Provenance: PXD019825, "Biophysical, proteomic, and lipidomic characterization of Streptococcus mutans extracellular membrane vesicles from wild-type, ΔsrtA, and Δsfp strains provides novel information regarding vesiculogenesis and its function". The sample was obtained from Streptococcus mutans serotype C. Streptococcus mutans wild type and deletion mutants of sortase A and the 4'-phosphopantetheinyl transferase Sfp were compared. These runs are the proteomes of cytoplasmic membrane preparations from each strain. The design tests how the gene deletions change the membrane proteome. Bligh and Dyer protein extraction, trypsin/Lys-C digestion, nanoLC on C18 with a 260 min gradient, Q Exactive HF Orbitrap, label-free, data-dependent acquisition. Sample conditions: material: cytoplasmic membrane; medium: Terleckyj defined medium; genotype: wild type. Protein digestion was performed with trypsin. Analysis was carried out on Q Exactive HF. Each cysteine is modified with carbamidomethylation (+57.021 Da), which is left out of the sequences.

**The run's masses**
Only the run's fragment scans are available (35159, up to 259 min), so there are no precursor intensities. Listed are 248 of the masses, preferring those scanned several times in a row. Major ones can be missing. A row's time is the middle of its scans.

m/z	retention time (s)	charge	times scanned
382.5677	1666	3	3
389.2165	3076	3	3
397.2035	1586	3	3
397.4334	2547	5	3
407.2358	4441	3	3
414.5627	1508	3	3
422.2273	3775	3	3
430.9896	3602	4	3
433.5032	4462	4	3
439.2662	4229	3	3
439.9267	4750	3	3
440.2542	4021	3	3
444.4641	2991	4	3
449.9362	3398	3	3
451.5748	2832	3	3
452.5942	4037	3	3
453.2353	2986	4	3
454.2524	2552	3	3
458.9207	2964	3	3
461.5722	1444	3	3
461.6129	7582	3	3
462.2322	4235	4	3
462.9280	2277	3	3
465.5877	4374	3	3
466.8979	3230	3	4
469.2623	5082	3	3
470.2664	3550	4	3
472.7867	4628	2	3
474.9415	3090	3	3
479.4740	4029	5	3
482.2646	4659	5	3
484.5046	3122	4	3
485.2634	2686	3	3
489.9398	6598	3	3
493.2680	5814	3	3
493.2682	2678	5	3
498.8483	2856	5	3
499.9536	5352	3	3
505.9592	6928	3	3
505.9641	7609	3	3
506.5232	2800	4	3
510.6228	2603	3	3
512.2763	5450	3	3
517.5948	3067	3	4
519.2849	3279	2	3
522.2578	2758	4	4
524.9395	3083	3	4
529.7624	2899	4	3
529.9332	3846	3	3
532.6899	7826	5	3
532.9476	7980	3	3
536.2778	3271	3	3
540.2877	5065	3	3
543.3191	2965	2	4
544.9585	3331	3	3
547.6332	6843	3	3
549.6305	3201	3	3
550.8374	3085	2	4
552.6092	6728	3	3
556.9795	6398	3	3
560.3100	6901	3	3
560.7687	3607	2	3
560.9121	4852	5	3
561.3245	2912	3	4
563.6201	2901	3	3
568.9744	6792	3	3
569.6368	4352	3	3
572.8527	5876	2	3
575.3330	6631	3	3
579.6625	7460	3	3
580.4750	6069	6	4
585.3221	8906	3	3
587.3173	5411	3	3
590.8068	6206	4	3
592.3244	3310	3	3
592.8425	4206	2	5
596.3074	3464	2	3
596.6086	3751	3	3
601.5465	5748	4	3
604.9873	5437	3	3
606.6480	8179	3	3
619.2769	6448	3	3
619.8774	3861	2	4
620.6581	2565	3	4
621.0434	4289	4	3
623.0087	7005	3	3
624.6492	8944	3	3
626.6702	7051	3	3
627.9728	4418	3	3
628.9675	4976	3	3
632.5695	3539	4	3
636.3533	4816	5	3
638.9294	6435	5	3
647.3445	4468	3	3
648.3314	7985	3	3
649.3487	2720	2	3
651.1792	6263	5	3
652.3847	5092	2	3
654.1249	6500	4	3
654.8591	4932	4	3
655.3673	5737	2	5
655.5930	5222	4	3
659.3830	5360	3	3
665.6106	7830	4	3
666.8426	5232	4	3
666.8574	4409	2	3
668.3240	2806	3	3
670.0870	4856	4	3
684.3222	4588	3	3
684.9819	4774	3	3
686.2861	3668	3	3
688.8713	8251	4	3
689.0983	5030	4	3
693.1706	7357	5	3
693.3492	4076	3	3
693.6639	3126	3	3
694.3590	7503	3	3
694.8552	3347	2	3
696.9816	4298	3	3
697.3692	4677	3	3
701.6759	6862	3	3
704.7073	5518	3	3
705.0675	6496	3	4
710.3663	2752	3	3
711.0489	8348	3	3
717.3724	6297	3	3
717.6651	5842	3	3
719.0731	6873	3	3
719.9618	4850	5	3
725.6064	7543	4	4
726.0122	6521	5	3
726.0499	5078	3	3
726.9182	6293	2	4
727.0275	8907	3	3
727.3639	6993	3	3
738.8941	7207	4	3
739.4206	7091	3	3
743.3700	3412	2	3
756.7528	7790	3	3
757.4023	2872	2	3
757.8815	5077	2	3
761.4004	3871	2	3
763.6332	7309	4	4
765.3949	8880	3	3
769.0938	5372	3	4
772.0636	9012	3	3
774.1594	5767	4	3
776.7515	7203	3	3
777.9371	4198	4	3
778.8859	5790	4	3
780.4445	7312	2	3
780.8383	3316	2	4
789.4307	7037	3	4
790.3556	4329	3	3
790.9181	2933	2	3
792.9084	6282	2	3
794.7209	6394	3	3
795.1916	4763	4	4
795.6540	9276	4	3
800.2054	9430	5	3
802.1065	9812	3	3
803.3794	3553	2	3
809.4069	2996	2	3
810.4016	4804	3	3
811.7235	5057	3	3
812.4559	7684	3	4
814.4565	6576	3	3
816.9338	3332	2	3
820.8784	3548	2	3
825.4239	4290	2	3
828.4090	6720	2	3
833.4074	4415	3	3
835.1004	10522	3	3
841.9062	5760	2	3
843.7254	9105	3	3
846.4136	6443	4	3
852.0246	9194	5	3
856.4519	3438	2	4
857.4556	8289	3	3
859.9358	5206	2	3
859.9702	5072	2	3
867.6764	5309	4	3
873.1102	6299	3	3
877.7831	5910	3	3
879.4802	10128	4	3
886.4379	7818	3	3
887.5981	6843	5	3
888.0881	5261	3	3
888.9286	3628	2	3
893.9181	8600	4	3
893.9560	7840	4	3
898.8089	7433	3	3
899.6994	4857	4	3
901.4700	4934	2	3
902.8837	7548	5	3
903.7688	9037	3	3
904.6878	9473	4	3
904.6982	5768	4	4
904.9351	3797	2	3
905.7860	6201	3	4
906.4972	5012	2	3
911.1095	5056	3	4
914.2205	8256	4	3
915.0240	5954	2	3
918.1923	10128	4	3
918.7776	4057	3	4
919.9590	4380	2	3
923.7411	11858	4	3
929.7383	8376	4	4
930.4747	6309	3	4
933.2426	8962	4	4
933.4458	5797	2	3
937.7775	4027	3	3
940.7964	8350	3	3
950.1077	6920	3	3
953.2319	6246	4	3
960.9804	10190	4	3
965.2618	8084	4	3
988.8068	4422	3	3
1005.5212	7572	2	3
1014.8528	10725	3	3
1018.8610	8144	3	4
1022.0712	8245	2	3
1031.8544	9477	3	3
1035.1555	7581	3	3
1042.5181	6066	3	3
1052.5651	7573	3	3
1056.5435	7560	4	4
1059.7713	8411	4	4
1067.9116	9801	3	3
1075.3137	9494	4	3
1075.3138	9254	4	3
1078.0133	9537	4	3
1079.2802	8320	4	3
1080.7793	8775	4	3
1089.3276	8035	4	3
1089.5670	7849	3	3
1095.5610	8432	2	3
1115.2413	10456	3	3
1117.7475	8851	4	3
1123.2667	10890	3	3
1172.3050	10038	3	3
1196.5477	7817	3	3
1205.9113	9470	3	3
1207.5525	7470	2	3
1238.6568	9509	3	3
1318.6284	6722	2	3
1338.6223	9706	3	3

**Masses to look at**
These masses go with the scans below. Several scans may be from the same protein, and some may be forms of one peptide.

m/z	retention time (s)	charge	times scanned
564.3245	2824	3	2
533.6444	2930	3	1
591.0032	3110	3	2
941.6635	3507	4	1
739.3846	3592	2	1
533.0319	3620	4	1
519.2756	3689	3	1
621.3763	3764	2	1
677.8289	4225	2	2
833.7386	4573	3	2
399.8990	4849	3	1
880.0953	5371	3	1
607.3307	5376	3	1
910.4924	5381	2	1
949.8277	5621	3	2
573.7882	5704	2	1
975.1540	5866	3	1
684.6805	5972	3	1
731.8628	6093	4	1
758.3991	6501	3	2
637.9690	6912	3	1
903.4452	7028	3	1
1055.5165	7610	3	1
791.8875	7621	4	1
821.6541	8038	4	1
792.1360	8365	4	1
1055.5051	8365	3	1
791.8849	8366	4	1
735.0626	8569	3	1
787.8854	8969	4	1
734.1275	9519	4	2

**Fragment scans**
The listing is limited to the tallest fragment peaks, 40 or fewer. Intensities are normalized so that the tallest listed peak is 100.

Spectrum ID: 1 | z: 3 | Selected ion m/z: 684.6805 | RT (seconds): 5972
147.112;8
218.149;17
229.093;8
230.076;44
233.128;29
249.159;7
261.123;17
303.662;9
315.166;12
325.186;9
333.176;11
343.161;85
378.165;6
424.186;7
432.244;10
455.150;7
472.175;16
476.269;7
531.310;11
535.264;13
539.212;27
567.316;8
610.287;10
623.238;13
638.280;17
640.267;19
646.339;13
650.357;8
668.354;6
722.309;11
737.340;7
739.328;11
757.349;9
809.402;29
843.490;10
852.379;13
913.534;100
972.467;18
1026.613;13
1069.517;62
Leading candidate: NNNEVSVILPYYDVVDAK [near certain, 99%]
Source protein: Glycogen synthase (glgA, Q8CWX0)
Assignments: {"147.112": "y1", "218.149": "y2", "333.176": "y3", "432.244": "y4", "531.310": "y5", "646.339": "y6", "809.402": "y7", "972.467": "y8", "1069.517": "y9", "535.264": "y9(2+)", "229.093": "b2", "472.175": "b4", "757.349": "b7", "315.166": "y3-H2O", "455.150": "b4-NH3", "640.267": "b6-H2O", "739.328": "b7-H2O", "378.165": "YDV internal", "424.186": "PYY internal", "539.212": "PYYD internal", "638.280": "PYYDV internal"}
Probable second peptide in the scan: NDLIPNLLETVK (2+, m/z 684.89): b2 230.076, b3 343.161, y4 476.269, y8 913.534, y9 1026.613

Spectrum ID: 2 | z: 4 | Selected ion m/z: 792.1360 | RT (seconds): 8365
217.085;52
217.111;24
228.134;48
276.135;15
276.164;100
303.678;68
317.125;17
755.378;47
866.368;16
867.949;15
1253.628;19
Leading candidate: VQADYTGMLGTVM(+15.99)NALVMADALQHAGVDTR via the M+1 peak [long shot, 30%]; alternatively VQADYTGMLGTVMNALVM(+15.99)ADALQHAGVDTR via the M+1 peak [long shot, 30%]
The fragments leave the site open.
Source protein: Uridylate kinase (pyrH, Q8DSY1), if the peptide is right
Assignments (top candidate): {"276.164": "y2", "755.378": "y7", "1253.628": "y12", "228.134": "b2", "866.368": "b8"}

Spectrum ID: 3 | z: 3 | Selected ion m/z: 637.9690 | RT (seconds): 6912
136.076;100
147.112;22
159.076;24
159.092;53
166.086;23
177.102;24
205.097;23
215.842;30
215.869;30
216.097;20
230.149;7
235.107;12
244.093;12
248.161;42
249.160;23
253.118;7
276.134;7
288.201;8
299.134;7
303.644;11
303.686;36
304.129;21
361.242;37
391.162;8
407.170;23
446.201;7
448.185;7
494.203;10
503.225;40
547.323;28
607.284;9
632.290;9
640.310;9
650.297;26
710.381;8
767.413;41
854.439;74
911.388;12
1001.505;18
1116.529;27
Leading candidate: TGTGFGFQDFSGYWLTK [near certain, 99%]
Source protein: Glycogen synthase (glgA, Q8CWX0)
Assignments: {"147.112": "y1", "248.161": "y2", "361.242": "y3", "547.323": "y4", "710.381": "y5", "767.413": "y6", "854.439": "y7", "1001.505": "y8", "1116.529": "y9", "159.076": "b2", "911.388": "b9", "230.149": "y2-H2O", "299.134": "b4-H2O", "446.201": "b5-H2O", "503.225": "b6-H2O", "650.297": "b7-H2O", "632.290": "p-NH3(3+)", "177.102": "GF-CO internal", "205.097": "GF internal", "216.097": "GTG internal", "235.107": "FS internal", "244.093": "QD internal", "276.134": "FQ internal", "391.162": "FQD internal", "407.170": "GYW internal", "448.185": "GFQD internal", "494.203": "SGYW internal", "136.076": "Imm-Y", "159.092": "Imm-W"}

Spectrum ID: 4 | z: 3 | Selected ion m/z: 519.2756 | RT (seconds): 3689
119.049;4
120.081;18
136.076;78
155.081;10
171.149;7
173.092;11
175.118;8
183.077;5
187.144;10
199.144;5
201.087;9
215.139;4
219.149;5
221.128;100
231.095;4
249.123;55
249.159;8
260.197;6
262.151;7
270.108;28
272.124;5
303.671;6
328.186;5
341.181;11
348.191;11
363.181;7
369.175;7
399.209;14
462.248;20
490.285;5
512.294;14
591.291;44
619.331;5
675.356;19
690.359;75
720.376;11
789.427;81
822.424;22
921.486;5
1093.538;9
Leading candidate: TLEAALDVYYNRK [toss-up, 60%]
Source protein: Glycogen synthase (glgA, Q8CWX0), if the peptide is right
Assignments: {"215.139": "b2", "187.144": "a2", "136.076": "Imm-Y"}
Probable second peptide in the scan: TFVVEVMGR (2+, m/z 519.28): y1 175.118, b2 249.123, b3 348.191, y3 363.181, y4 462.248, y5 591.291, y6 690.359, y7 789.427

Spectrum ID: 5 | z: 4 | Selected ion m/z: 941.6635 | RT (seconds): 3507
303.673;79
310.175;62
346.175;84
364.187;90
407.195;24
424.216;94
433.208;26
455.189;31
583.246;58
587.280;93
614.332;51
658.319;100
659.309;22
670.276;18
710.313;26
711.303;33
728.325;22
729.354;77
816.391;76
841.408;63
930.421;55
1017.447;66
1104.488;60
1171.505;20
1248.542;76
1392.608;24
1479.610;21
Leading candidate: ISYISNYPNQDQSSQSQAADSSGSGSSSNSAAYNYK [very likely, 90%]
Source protein: Efflux RND transporter periplasmic adaptor subunit (IGS65_003825, A0AAX1K4G5)
Assignments: {"310.175": "y2", "424.216": "y3", "587.280": "y4", "658.319": "y5", "729.354": "y6", "816.391": "y7", "930.421": "y8", "1017.447": "y9", "1104.488": "y10", "1248.542": "y12", "1392.608": "y14", "1479.610": "y15", "364.187": "b3", "841.408": "b7", "407.195": "y3-NH3", "346.175": "b3-H2O", "455.189": "PNQD internal", "583.246": "PNQDQ internal", "670.276": "PNQDQS internal"}

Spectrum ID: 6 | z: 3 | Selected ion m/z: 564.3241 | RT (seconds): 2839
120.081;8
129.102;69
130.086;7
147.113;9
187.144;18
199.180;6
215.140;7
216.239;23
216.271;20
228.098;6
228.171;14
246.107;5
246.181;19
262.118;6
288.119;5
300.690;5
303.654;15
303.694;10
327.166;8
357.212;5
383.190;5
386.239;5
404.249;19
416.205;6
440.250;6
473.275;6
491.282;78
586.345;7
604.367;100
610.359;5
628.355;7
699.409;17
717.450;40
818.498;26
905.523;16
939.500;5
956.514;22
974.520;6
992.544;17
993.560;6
Leading candidate: VKEGTIASSTLLSGTVK [near certain, 99%]
Source protein: Efflux RND transporter periplasmic adaptor subunit (IGS65_003825, A0AAX1K4G5)
Assignments: {"147.113": "y1", "246.181": "y2", "404.249": "y4", "491.282": "y5", "604.367": "y6", "717.450": "y7", "818.498": "y8", "905.523": "y9", "228.171": "b2", "357.212": "b3", "699.409": "b7", "974.520": "b10", "129.102": "y1-H2O", "130.086": "y1-NH3", "386.239": "y4-H2O", "473.275": "y5-H2O", "610.359": "b6-H2O", "956.514": "b10-H2O", "187.144": "TI-CO internal", "215.140": "TI internal", "228.098": "ASS-H2O internal", "246.107": "ASS internal", "288.119": "EGT internal"}

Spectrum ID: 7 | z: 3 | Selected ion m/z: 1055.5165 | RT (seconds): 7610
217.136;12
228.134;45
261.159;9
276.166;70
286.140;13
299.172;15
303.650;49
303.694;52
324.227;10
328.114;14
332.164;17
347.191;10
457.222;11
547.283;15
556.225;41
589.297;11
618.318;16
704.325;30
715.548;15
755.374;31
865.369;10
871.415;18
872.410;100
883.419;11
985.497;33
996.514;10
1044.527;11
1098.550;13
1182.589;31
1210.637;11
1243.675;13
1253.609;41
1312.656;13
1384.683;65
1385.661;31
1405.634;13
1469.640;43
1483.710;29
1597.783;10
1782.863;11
Leading candidate: VQADYTGM(+15.99)LGTVMNALVMADALQHAGVDTR [toss-up, 50%]; alternatively VQADYTGMLGTVM(+15.99)NALVMADALQHAGVDTR [toss-up, 40%]
The fragments leave the site open.
Source protein: Uridylate kinase (pyrH, Q8DSY1)
Assignments (top candidate): {"276.166": "y2", "547.283": "y5", "618.318": "y6", "755.374": "y7", "996.514": "y9", "1182.589": "y11", "1253.609": "y12", "1384.683": "y13", "1483.710": "y14", "228.134": "b2", "299.172": "b3", "332.164": "TVM internal"}

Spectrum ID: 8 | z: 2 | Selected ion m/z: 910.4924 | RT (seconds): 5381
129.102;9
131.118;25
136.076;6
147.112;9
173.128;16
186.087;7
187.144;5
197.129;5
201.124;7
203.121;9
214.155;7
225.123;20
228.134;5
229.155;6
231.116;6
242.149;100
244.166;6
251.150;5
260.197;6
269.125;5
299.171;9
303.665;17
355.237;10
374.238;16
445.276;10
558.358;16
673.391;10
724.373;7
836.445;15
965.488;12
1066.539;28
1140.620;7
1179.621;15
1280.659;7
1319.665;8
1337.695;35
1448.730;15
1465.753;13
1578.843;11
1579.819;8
Leading candidate: LQIQGTLTEYDLANIK [near certain, 99%]
Source protein: Efflux RND transporter periplasmic adaptor subunit (IGS65_003825, A0AAX1K4G5)
Assignments: {"147.112": "y1", "260.197": "y2", "374.238": "y3", "445.276": "y4", "558.358": "y5", "673.391": "y6", "836.445": "y7", "965.488": "y8", "1066.539": "y9", "1179.621": "y10", "1280.659": "y11", "1337.695": "y12", "1465.753": "y13", "1578.843": "y14", "242.149": "b2", "355.237": "b3", "129.102": "y1-H2O", "1319.665": "y12-H2O", "1448.730": "y13-NH3", "724.373": "y13-H2O(2+)", "225.123": "b2-NH3", "214.155": "a2", "186.087": "QG internal", "228.134": "NI internal", "299.171": "IQG internal", "136.076": "Imm-Y"}

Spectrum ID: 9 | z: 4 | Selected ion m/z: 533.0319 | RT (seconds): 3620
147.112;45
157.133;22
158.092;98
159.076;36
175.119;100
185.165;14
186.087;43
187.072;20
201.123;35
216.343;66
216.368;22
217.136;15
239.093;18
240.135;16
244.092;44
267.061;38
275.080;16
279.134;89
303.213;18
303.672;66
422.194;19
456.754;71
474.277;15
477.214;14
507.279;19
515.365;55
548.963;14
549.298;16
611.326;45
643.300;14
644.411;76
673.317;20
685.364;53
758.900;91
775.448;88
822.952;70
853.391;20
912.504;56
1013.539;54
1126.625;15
Leading candidate: NADAIKFNELTHMEVLKR [very likely, 90%]
Source protein: Uridylate kinase (pyrH, Q8DSY1)
Assignments: {"175.119": "y1", "303.213": "y2", "515.365": "y4", "644.411": "y5", "775.448": "y6", "912.504": "y7", "456.754": "y7(2+)", "1013.539": "y8", "507.279": "y8(2+)", "1126.625": "y9", "685.364": "y11(2+)", "758.900": "y12(2+)", "822.952": "y13(2+)", "548.963": "y13(3+)", "186.087": "b2", "158.092": "a2", "159.076": "AD-CO internal", "187.072": "AD internal", "244.092": "NE internal", "549.298": "y13(3+) M+1"}

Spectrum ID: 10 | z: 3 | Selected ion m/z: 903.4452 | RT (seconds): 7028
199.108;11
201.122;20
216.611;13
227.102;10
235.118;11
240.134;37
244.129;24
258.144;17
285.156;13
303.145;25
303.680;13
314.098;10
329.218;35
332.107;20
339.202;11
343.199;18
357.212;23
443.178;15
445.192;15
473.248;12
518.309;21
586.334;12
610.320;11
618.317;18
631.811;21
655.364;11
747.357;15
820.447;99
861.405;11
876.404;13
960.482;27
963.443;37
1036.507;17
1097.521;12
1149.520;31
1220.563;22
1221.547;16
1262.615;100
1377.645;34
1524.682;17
Leading candidate: LSGVVNGIDTDLFDPETDPHLAVHF [very likely, 90%]
Source protein: Glycogen synthase (glgA, Q8CWX0)
Assignments: {"303.145": "y2", "473.248": "y4", "586.334": "y5", "820.447": "y7", "1036.507": "y9", "1262.615": "y11", "631.811": "y11(2+)", "1377.645": "y12", "201.122": "b2", "258.144": "b3", "357.212": "b4", "240.134": "b3-H2O", "339.202": "b4-H2O", "610.320": "b7-NH3", "329.218": "a4", "199.108": "PE-CO internal", "227.102": "PE internal", "235.118": "PH internal", "244.129": "SGV internal", "285.156": "NGI internal", "314.098": "DTD-H2O internal", "332.107": "DTD internal", "343.199": "SGVV internal", "443.178": "DPET internal", "445.192": "IDTD internal", "518.309": "PHLAV internal", "655.364": "PHLAVH internal"}

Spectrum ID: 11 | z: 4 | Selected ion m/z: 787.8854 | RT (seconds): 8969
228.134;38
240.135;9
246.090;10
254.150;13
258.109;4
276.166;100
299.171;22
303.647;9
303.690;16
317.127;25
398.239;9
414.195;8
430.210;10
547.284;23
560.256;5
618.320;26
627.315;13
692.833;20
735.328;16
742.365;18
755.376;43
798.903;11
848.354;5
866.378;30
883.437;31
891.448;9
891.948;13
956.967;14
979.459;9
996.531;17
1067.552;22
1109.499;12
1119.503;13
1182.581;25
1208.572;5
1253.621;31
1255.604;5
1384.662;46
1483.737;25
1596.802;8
Leading candidate: VQADYTGMLGTVMNALVMADALQHAGVDTR [near certain, 99%]
Source protein: Uridylate kinase (pyrH, Q8DSY1)
Assignments: {"276.166": "y2", "547.284": "y5", "618.320": "y6", "755.376": "y7", "883.437": "y8", "996.531": "y9", "1067.552": "y10", "1182.581": "y11", "1253.621": "y12", "627.315": "y12(2+)", "1384.662": "y13", "692.833": "y13(2+)", "1483.737": "y14", "742.365": "y14(2+)", "1596.802": "y15", "798.903": "y15(2+)", "891.448": "y17(2+)", "956.967": "y18(2+)", "228.134": "b2", "299.171": "b3", "414.195": "b4", "735.328": "b7", "866.378": "b8", "979.459": "b9", "848.354": "b8-H2O", "1119.503": "b11-H2O", "246.090": "MN internal", "258.109": "ADA internal", "317.127": "MNA internal", "398.239": "NALV internal", "430.210": "MNAL internal", "891.948": "y17(2+) M+1"}

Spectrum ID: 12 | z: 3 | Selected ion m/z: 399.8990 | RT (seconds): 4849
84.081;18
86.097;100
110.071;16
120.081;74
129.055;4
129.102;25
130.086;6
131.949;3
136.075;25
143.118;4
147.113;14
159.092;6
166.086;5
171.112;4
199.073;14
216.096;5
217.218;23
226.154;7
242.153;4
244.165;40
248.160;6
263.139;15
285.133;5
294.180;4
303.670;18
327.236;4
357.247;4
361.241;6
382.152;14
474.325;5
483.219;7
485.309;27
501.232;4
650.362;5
Leading candidate: TGGLGDVIGALPK [near certain, 99%]
Source protein: Glycogen synthase (glgA, Q8CWX0)
Assignments: {"147.113": "y1", "244.165": "y2", "357.247": "y3", "485.309": "y5", "216.096": "b3", "501.232": "b6", "129.102": "y1-H2O", "130.086": "y1-NH3", "226.154": "y2-H2O", "483.219": "b6-H2O", "84.081": "Imm-K-NH3", "86.097": "Imm-L/I"}

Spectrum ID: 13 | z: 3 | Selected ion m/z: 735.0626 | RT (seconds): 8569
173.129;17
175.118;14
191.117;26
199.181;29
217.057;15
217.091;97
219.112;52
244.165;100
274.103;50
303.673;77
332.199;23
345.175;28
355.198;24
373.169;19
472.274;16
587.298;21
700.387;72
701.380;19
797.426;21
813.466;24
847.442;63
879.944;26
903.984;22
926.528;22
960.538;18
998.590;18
Leading candidate: ASDVLANLTGYTALILDVEPK [very likely, 90%]
Source protein: Heat-inducible transcription repressor HrcA (hrcA, O06940)
Assignments: {"244.165": "y2", "472.274": "y4", "587.298": "y5", "700.387": "y6", "813.466": "y7", "274.103": "b3", "373.169": "b4", "355.198": "y3-H2O", "701.380": "y13-H2O(2+)", "345.175": "a4"}

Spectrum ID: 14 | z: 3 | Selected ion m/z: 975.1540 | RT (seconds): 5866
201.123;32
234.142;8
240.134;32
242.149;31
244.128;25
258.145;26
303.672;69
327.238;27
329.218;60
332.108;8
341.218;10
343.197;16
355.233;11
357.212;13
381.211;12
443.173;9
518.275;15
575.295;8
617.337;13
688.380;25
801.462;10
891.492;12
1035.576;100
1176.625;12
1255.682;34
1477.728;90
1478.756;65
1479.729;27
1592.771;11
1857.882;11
Relative to scan 10, the neutral mass is about 215.13 Da heavier. The peaks in common include scan 10's b2, b3 and b4. Shifted by that mass: scan 10's y2 to 518.275 (y4 here), y4 to 688.380 (y6 here), y5 to 801.462 (y7 here), y7 to 1035.576 (y9 here), y11 to 1477.728 (y13 here).
Leading candidate: LSGVVNGIDTDLFDPETDPHLAVHFSK [very likely, 90%]
Source protein: Glycogen synthase (glgA, Q8CWX0)
Assignments: {"234.142": "y2", "381.211": "y3", "518.275": "y4", "617.337": "y5", "688.380": "y6", "801.462": "y7", "1035.576": "y9", "1477.728": "y13", "1592.771": "y14", "201.123": "b2", "258.145": "b3", "357.212": "b4", "240.134": "b3-H2O", "329.218": "a4", "244.128": "SGV internal", "332.108": "DTD internal", "343.197": "SGVV internal"}

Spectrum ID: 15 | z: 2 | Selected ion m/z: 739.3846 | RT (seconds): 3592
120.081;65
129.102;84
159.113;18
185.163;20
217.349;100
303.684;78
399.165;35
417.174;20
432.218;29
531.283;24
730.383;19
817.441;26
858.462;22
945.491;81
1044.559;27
Leading candidate: QGFTVSVEVVNGNK [very likely, 90%]
Source protein: Efflux RND transporter periplasmic adaptor subunit (IGS65_003825, A0AAX1K4G5)
Assignments: {"432.218": "y4", "531.283": "y5", "858.462": "y8", "945.491": "y9", "1044.559": "y10", "129.102": "y1-H2O", "417.174": "b4-NH3", "120.081": "Imm-F"}

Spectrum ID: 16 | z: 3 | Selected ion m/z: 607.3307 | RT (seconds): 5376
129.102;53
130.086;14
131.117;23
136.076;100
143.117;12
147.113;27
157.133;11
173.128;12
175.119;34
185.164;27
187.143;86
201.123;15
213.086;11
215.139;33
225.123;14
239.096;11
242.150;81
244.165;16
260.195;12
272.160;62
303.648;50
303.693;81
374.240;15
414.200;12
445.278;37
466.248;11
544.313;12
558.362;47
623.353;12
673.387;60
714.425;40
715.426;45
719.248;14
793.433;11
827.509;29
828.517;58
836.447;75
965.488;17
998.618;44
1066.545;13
Same neutral mass as scan 8, in a different charge state and at about the same time. Shared peaks include scan 8's y2, y3, y4, y5, y6, y7, y8 and y9.
Leading candidate: LQIQGTLTEYDLANIK [near certain, 99%]
Source protein: Efflux RND transporter periplasmic adaptor subunit (IGS65_003825, A0AAX1K4G5)
Assignments: {"147.113": "y1", "260.195": "y2", "374.240": "y3", "445.278": "y4", "558.362": "y5", "673.387": "y6", "836.447": "y7", "965.488": "y8", "1066.545": "y9", "242.150": "b2", "129.102": "y1-H2O", "130.086": "y1-NH3", "225.123": "b2-NH3", "623.353": "b6-H2O", "272.160": "GTL internal", "414.200": "DLAN internal", "136.076": "Imm-Y"}

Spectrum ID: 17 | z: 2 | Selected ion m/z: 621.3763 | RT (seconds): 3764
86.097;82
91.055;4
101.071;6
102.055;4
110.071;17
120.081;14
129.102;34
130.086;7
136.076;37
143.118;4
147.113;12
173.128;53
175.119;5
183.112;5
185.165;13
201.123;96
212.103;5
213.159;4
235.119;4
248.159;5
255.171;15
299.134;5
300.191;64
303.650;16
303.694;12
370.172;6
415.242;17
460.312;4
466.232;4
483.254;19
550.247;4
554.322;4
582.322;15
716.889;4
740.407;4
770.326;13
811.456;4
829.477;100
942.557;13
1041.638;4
Leading candidate: SLVIPNSALVTK [near certain, 99%]
Source protein: Efflux RND transporter periplasmic adaptor subunit (IGS65_003825, A0AAX1K4G5)
Assignments: {"147.113": "y1", "248.159": "y2", "460.312": "y4", "829.477": "y8", "415.242": "y8(2+)", "942.557": "y9", "1041.638": "y10", "201.123": "b2", "300.191": "b3", "129.102": "y1-H2O", "130.086": "y1-NH3", "183.112": "b2-H2O", "173.128": "a2", "185.165": "LV-CO internal", "212.103": "PN internal", "213.159": "LV internal", "299.134": "PNS internal", "370.172": "PNSA internal", "483.254": "PNSAL internal", "582.322": "PNSALV internal", "86.097": "Imm-L/I"}

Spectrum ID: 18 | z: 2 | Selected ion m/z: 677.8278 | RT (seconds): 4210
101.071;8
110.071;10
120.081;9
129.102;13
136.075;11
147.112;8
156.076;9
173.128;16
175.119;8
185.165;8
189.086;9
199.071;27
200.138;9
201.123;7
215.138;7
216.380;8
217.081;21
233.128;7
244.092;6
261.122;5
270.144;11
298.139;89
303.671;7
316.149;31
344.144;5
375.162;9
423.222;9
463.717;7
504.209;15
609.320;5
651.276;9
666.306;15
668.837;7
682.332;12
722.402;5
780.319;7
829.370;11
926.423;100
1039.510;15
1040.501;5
Leading candidate: DTVIPYNEFEK [near certain, 99%]
Source protein: Glycogen synthase (glgA, Q8CWX0)
Assignments: {"147.112": "y1", "423.222": "y3", "666.306": "y5", "829.370": "y6", "926.423": "y7", "463.717": "y7(2+)", "1039.510": "y8", "217.081": "b2", "316.149": "b3", "129.102": "y1-H2O", "199.071": "b2-H2O", "298.139": "b3-H2O", "189.086": "a2", "173.128": "TV-CO internal", "201.123": "TV internal", "233.128": "PY-CO internal", "244.092": "NE internal", "261.122": "PY internal", "375.162": "PYN internal", "504.209": "PYNE internal", "651.276": "PYNEF internal", "780.319": "PYNEFE internal", "120.081": "Imm-F", "136.075": "Imm-Y"}

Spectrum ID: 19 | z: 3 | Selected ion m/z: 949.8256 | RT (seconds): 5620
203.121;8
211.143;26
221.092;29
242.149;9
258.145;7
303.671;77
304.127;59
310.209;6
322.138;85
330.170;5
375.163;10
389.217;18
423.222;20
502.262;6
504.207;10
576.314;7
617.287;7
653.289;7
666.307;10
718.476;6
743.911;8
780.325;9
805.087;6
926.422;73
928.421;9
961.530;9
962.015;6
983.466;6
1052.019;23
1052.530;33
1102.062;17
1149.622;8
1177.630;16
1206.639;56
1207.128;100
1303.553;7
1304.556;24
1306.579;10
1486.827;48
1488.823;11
Leading candidate: unassigned

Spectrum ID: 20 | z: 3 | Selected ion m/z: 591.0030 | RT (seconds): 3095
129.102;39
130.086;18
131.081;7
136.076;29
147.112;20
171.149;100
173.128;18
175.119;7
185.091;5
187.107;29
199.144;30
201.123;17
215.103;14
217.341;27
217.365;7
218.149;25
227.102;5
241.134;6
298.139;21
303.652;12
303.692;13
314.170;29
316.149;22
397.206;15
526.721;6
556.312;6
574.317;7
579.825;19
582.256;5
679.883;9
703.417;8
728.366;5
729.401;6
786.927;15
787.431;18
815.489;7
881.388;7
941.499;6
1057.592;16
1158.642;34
Leading candidate: VVDVTVTNQLKQEVAK [near certain, 99%]
Source protein: PaaI family thioesterase (IGS65_004140, A0AAX1K4K6)
Assignments: {"147.112": "y1", "218.149": "y2", "574.317": "y5", "815.489": "y7", "1057.592": "y9", "1158.642": "y10", "579.825": "y10(2+)", "679.883": "y12(2+)", "786.927": "y14(2+)", "199.144": "b2", "314.170": "b3", "129.102": "y1-H2O", "130.086": "y1-NH3", "201.123": "y2-NH3", "556.312": "y5-H2O", "171.149": "a2", "187.107": "VD-CO internal", "215.103": "VD internal", "298.139": "DVT-H2O internal", "316.149": "DVT internal", "787.431": "y14(2+) M+1"}

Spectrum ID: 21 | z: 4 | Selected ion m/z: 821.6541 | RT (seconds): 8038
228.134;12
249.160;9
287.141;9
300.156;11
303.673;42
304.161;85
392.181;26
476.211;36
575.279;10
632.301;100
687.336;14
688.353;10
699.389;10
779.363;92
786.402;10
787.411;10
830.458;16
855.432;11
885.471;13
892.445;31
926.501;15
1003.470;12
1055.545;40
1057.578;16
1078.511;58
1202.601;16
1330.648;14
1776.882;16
Leading candidate: TVFTIHNIEFQGQFNPSMLGELFGVGDER via the M+1 peak [very likely, 85%]
Source protein: Glycogen synthase (glgA, Q8CWX0)
Assignments: {"304.161": "y2", "476.211": "y4", "575.279": "y5", "632.301": "y6", "779.363": "y7", "892.445": "y8", "1078.511": "y10", "699.389": "b6", "926.501": "b8", "1055.545": "b9", "1202.601": "b10", "1776.882": "b15", "1003.470": "y9-H2O", "228.134": "NI internal", "300.156": "LGE internal"}

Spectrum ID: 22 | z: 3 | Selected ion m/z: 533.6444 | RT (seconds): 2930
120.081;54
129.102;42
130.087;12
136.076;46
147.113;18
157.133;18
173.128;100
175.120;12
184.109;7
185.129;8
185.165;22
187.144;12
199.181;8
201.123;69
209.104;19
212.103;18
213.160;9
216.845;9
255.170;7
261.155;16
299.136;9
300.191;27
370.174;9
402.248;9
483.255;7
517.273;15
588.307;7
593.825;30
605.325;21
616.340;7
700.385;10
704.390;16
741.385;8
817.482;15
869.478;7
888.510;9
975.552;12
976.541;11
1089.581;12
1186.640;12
Compared with scan 17, the neutral mass is about 357.17 Da heavier. Recurring here: that scan's b2, b3 and y1. Shifted by that mass, divided by the ion's charge: scan 17's y2 to 605.325 (y5 here), y4 to 817.482 (y7 here), y8 to 1186.640 (y11 here), y8(2+) to 593.825 (y11(2+) here).
Leading candidate: SLVIPNSALVTKDNK [near certain, 99%]
Source protein: Efflux RND transporter periplasmic adaptor subunit (IGS65_003825, A0AAX1K4G5)
Assignments: {"147.113": "y1", "261.155": "y2", "605.325": "y5", "704.390": "y6", "817.482": "y7", "888.510": "y8", "975.552": "y9", "1089.581": "y10", "1186.640": "y11", "593.825": "y11(2+)", "201.123": "b2", "300.191": "b3", "129.102": "y1-H2O", "130.087": "y1-NH3", "173.128": "a2", "157.133": "AL-CO internal", "184.109": "PN-CO internal", "185.129": "AL internal", "185.165": "LV-CO internal", "212.103": "PN internal", "213.160": "LV internal", "299.136": "PNS internal", "370.174": "PNSA internal", "483.255": "PNSAL internal"}

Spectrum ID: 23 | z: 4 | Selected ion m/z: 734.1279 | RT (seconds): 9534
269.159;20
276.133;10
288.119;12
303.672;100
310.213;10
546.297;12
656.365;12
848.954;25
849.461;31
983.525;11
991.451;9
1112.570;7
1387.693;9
Leading candidate: TGELMQFTTEVPVIFQEVLDHLHHL [very likely, 90%]
Source protein: Pseudouridine synthase (IGS65_003860, A0AAX1K4J8)
Assignments: {"269.159": "y2", "656.365": "y5", "983.525": "y8", "1112.570": "y9", "1387.693": "y11", "848.954": "y14(2+)", "288.119": "b3", "991.451": "b9-H2O", "849.461": "y14(2+) M+1"}

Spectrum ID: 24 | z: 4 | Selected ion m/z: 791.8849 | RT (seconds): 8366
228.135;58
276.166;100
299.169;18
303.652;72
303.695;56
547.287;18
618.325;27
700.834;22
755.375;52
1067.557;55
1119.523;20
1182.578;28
Compared with scan 11, the neutral mass is about 16.00 Da heavier. Recurring here: that scan's b2, b3, y2, y5, y6, y7, y10 and y11. Shifted by that mass, divided by the ion's charge: scan 11's y13(2+) to 700.834.
Leading candidate: VQADYTGMLGTVMNALVM(+15.99)ADALQHAGVDTR [likely, 80%]; alternatively VQADYTGMLGTVM(+15.99)NALVMADALQHAGVDTR [long shot, 5%]
The fragments leave the site open.
Source protein: Uridylate kinase (pyrH, Q8DSY1)
Assignments (top candidate): {"276.166": "y2", "547.287": "y5", "618.325": "y6", "755.375": "y7", "1067.557": "y10", "1182.578": "y11", "700.834": "y13(2+)", "228.135": "b2", "299.169": "b3", "1119.523": "b11-H2O"}

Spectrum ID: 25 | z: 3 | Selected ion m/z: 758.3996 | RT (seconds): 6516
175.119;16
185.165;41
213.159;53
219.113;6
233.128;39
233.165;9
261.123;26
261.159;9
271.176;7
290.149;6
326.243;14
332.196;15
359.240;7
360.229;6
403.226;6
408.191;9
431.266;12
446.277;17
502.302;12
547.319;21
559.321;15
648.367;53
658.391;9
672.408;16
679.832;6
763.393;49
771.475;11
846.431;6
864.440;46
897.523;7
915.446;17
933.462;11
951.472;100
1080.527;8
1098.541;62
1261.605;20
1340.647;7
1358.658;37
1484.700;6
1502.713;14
Leading candidate: IVIFAAGVGSPYFSTDTTSALR [near certain, 99%]
Source protein: Uridylate kinase (pyrH, Q8DSY1)
Assignments: {"175.119": "y1", "359.240": "y3", "547.319": "y5", "648.367": "y6", "763.393": "y7", "864.440": "y8", "951.472": "y9", "1098.541": "y10", "1261.605": "y11", "1358.658": "y12", "679.832": "y12(2+)", "1502.713": "y14", "213.159": "b2", "326.243": "b3", "672.408": "b7", "771.475": "b8", "271.176": "y2-NH3", "846.431": "y8-H2O", "933.462": "y9-H2O", "1080.527": "y10-H2O", "1340.647": "y12-H2O", "1484.700": "y14-H2O", "897.523": "b10-H2O", "185.165": "a2", "219.113": "FA internal", "233.128": "PY-CO internal", "233.165": "IF-CO internal", "261.123": "PY internal", "261.159": "IF internal", "290.149": "FAA internal", "332.196": "IFA internal", "360.229": "VIF internal", "408.191": "PYF internal", "431.266": "VIFA internal"}

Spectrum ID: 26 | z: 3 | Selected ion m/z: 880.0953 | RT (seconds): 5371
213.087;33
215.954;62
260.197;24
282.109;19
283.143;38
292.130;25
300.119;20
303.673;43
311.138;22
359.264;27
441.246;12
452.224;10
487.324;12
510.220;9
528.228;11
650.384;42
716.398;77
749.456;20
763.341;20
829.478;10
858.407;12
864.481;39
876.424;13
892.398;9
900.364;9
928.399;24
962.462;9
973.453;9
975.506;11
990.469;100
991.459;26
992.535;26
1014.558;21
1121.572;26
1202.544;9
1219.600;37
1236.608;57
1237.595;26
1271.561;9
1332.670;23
Leading candidate: YFVEHSLNPDSLDEQDVYQVIK [near certain, 99%]
Source protein: Heat-inducible transcription repressor HrcA (hrcA, O06940)
Assignments: {"260.197": "y2", "359.264": "y3", "487.324": "y4", "650.384": "y5", "749.456": "y6", "864.481": "y7", "992.535": "y8", "1121.572": "y9", "1236.608": "y10", "311.138": "b2", "763.341": "b6", "876.424": "b7", "990.469": "b8", "1202.544": "b10", "975.506": "y8-NH3", "1332.670": "y11-NH3", "858.407": "b7-H2O", "1271.561": "b11-H2O", "283.143": "a2", "213.087": "PD internal", "282.109": "PDS-H2O internal", "292.130": "YQ internal", "300.119": "PDS internal", "452.224": "HSLN internal", "528.228": "PDSLD internal"}

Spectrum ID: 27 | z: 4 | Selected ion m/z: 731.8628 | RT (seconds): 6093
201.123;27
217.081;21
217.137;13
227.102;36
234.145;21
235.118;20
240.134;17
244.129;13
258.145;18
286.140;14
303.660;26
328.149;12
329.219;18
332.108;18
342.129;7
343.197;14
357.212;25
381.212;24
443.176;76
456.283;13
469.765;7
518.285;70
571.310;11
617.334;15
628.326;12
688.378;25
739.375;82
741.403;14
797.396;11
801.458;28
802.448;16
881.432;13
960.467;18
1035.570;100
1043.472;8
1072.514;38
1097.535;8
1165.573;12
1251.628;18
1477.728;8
Relative to scan 14, this peptide measures about 0.98 Da heavier. The peaks in common include that scan's b4, y2, y3, y5, y6, y7, y9 and y13.
Leading candidate: LSGVVN(+0.98)GIDTDLFDPETDPHLAVHFSK [near certain, 98%]
Source protein: Glycogen synthase (glgA, Q8CWX0)
Assignments: {"234.145": "y2", "381.212": "y3", "617.334": "y5", "688.378": "y6", "801.458": "y7", "469.765": "y8(2+)", "1035.570": "y9", "518.285": "y9(2+)", "1251.628": "y11", "1477.728": "y13", "739.375": "y13(2+)", "201.123": "b2", "258.145": "b3", "357.212": "b4", "456.283": "b5", "571.310": "b6", "628.326": "b7", "741.403": "b8", "1072.514": "b11", "240.134": "b3-H2O", "329.219": "a4", "217.081": "DT internal", "227.102": "PE internal", "235.118": "PH internal", "244.129": "SGV internal", "286.140": "N(+0.98)GI internal", "328.149": "PET internal", "332.108": "DTD internal", "342.129": "DPE internal", "343.197": "SGVV internal", "443.176": "DPET internal"}

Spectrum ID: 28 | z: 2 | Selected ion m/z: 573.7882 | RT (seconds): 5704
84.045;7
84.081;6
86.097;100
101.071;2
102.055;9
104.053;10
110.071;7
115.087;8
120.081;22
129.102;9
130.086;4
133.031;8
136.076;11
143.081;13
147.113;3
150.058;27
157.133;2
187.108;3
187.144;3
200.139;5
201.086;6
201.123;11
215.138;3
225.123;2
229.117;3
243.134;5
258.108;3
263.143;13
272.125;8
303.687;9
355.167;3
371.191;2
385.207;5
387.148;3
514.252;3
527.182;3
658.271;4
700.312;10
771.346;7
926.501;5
Leading candidate: AAEIEADAILM [near certain, 99%]
Source protein: Uridylate kinase (pyrH, Q8DSY1)
Assignments: {"150.058": "y1", "263.143": "y2", "143.081": "b2", "272.125": "b3", "385.207": "b4", "514.252": "b5", "700.312": "b7", "771.346": "b8", "115.087": "a2", "201.086": "AE internal", "215.138": "EI-CO internal", "225.123": "EI-H2O internal", "243.134": "EI internal", "258.108": "ADA internal", "371.191": "ADAI internal", "387.148": "EADA internal", "84.045": "Imm-E-H2O", "86.097": "Imm-L/I", "102.055": "Imm-E", "104.053": "Imm-M"}

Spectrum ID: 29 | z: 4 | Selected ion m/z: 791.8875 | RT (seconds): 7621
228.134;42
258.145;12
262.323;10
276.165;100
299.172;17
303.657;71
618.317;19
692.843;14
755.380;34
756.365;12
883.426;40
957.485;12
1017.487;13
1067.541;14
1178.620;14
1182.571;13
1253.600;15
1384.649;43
Leading candidate: VQADYTGMLGTVM(+15.99)NALVMADALQHAGVDTR [toss-up, 45%]; alternatively VQADYTGM(+15.99)LGTVMNALVMADALQHAGVDTR [toss-up, 40%]
The fragments leave the site open.
Source protein: Uridylate kinase (pyrH, Q8DSY1)
Assignments (top candidate): {"276.165": "y2", "618.317": "y6", "755.380": "y7", "883.426": "y8", "1067.541": "y10", "1182.571": "y11", "1253.600": "y12", "1384.649": "y13", "692.843": "y13(2+)", "228.134": "b2", "299.172": "b3", "258.145": "GTV internal"}

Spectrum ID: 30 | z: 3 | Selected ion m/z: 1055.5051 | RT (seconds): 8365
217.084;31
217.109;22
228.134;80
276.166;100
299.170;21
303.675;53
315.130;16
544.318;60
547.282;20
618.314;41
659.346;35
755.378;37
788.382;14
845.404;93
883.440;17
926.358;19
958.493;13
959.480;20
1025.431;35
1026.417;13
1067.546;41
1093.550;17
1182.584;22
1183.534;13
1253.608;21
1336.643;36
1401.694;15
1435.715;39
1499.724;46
Against scan 11, the neutral mass is about 15.98 Da heavier. Shared peaks include scan 11's y2, y5, y6, y7, y8, y10, y11 and y12. Moved by the same mass: scan 11's y14 to 1499.724.
Leading candidate: VQADYTGMLGTVMNALVM(+15.99)ADALQHAGVDTR [very likely, 85%]
Source protein: Uridylate kinase (pyrH, Q8DSY1)
Assignments: {"276.166": "y2", "547.282": "y5", "618.314": "y6", "755.378": "y7", "883.440": "y8", "1067.546": "y10", "1182.584": "y11", "1253.608": "y12", "1499.724": "y14", "228.134": "b2", "299.170": "b3", "315.130": "QAD internal"}

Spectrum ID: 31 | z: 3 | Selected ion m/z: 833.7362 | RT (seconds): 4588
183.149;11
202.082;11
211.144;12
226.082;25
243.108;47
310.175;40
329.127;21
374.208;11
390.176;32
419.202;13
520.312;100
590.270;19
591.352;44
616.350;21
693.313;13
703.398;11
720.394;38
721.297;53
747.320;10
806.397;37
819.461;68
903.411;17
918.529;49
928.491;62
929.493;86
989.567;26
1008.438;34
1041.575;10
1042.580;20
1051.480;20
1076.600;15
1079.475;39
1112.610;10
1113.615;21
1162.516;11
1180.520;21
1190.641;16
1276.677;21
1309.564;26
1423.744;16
Leading candidate: YDGEFPLWVLVEFFSFGMTSK [toss-up, 55%]
Source protein: Abi family protein (IGS65_007880, A0AAX1K208), if the peptide is right
Assignments: {"1051.480": "y9", "1180.520": "y10", "1008.438": "b8", "1162.516": "y10-H2O"}
Probable second peptide in the scan: NQFYALPQSPQMLK (2+, m/z 832.93): b2 243.108, b3 390.176, y5 616.350, y8 928.491, y9 1041.575, y10 1112.610

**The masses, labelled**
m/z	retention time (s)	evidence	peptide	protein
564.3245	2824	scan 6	VKEGTIASSTLLSGTVK	Efflux RND transporter periplasmic adaptor subunit (A0AAX1K4G5)
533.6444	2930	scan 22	SLVIPNSALVTKDNK	Efflux RND transporter periplasmic adaptor subunit (A0AAX1K4G5)
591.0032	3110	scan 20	VVDVTVTNQLKQEVAK	PaaI family thioesterase (A0AAX1K4K6)
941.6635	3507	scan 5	ISYISNYPNQDQSSQSQAADSSGSGSSSNSAAYNYK	Efflux RND transporter periplasmic adaptor subunit (A0AAX1K4G5)
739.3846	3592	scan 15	QGFTVSVEVVNGNK	Efflux RND transporter periplasmic adaptor subunit (A0AAX1K4G5)
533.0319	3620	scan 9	NADAIKFNELTHMEVLKR	pyrH
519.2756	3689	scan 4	TLEAALDVYYNRK (uncertain)	glgA, if the peptide is right
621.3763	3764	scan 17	SLVIPNSALVTK	Efflux RND transporter periplasmic adaptor subunit (A0AAX1K4G5)
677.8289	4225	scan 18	DTVIPYNEFEK	glgA
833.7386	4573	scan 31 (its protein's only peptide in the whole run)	YDGEFPLWVLVEFFSFGMTSK (uncertain)	Abi family protein (A0AAX1K208), if the peptide is right (rests on one peptide)
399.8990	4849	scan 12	TGGLGDVIGALPK	glgA
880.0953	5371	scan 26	YFVEHSLNPDSLDEQDVYQVIK	hrcA
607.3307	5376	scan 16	LQIQGTLTEYDLANIK	Efflux RND transporter periplasmic adaptor subunit (A0AAX1K4G5)
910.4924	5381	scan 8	LQIQGTLTEYDLANIK	Efflux RND transporter periplasmic adaptor subunit (A0AAX1K4G5)
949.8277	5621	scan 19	unassigned	-
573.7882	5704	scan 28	AAEIEADAILM	pyrH
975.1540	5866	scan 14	LSGVVNGIDTDLFDPETDPHLAVHFSK	glgA
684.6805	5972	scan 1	NNNEVSVILPYYDVVDAK	glgA
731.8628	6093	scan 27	LSGVVN(+0.98)GIDTDLFDPETDPHLAVHFSK	glgA
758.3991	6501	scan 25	IVIFAAGVGSPYFSTDTTSALR	pyrH
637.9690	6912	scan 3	TGTGFGFQDFSGYWLTK	glgA
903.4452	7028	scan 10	LSGVVNGIDTDLFDPETDPHLAVHF	glgA
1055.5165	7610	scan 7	VQADYTGM(+15.99)LGTVMNALVMADALQHAGVDTR (site uncertain)	pyrH
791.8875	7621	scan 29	VQADYTGMLGTVM(+15.99)NALVMADALQHAGVDTR (site uncertain)	pyrH
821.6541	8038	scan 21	TVFTIHNIEFQGQFNPSMLGELFGVGDER via the M+1 peak	glgA
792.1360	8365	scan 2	VQADYTGMLGTVM(+15.99)NALVMADALQHAGVDTR via the M+1 peak (only a guess)	pyrH, if the peptide is right
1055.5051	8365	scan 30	VQADYTGMLGTVMNALVM(+15.99)ADALQHAGVDTR	pyrH
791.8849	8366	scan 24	VQADYTGMLGTVMNALVM(+15.99)ADALQHAGVDTR (site uncertain)	pyrH
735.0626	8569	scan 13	ASDVLANLTGYTALILDVEPK	hrcA
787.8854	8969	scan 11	VQADYTGMLGTVMNALVMADALQHAGVDTR	pyrH
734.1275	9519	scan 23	TGELMQFTTEVPVIFQEVLDHLHHL	Pseudouridine synthase (A0AAX1K4J8)

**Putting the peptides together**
- Scans 1, 3, 10, 12, 14, 18, 21 and 27: 7 peptides of Glycogen synthase (glgA, Q8CWX0). These scans cover residues 16-28, 33-50, 158-186, 242-268 and 404-431 of its 476 residues. Scan 4 may belong here too.
- Scans 5, 6, 8, 15, 16, 17 and 22: 6 peptides of Efflux RND transporter periplasmic adaptor subunit (IGS65_003825, A0AAX1K4G5). These scans cover residues 53-69, 257-272, 293-328 and 340-368 of its 433 residues.
- Scans 7, 9, 11, 24, 25, 28, 29 and 30: 4 peptides of Uridylate kinase (pyrH, Q8DSY1). These scans cover residues 71-100, 128-160 and 176-193 of its 245 residues. Scan 2 may belong here too.
- Scans 13 and 26: 2 peptides of Heat-inducible transcription repressor HrcA (hrcA, O06940). These scans cover residues 71-92 and 108-128 of its 344 residues.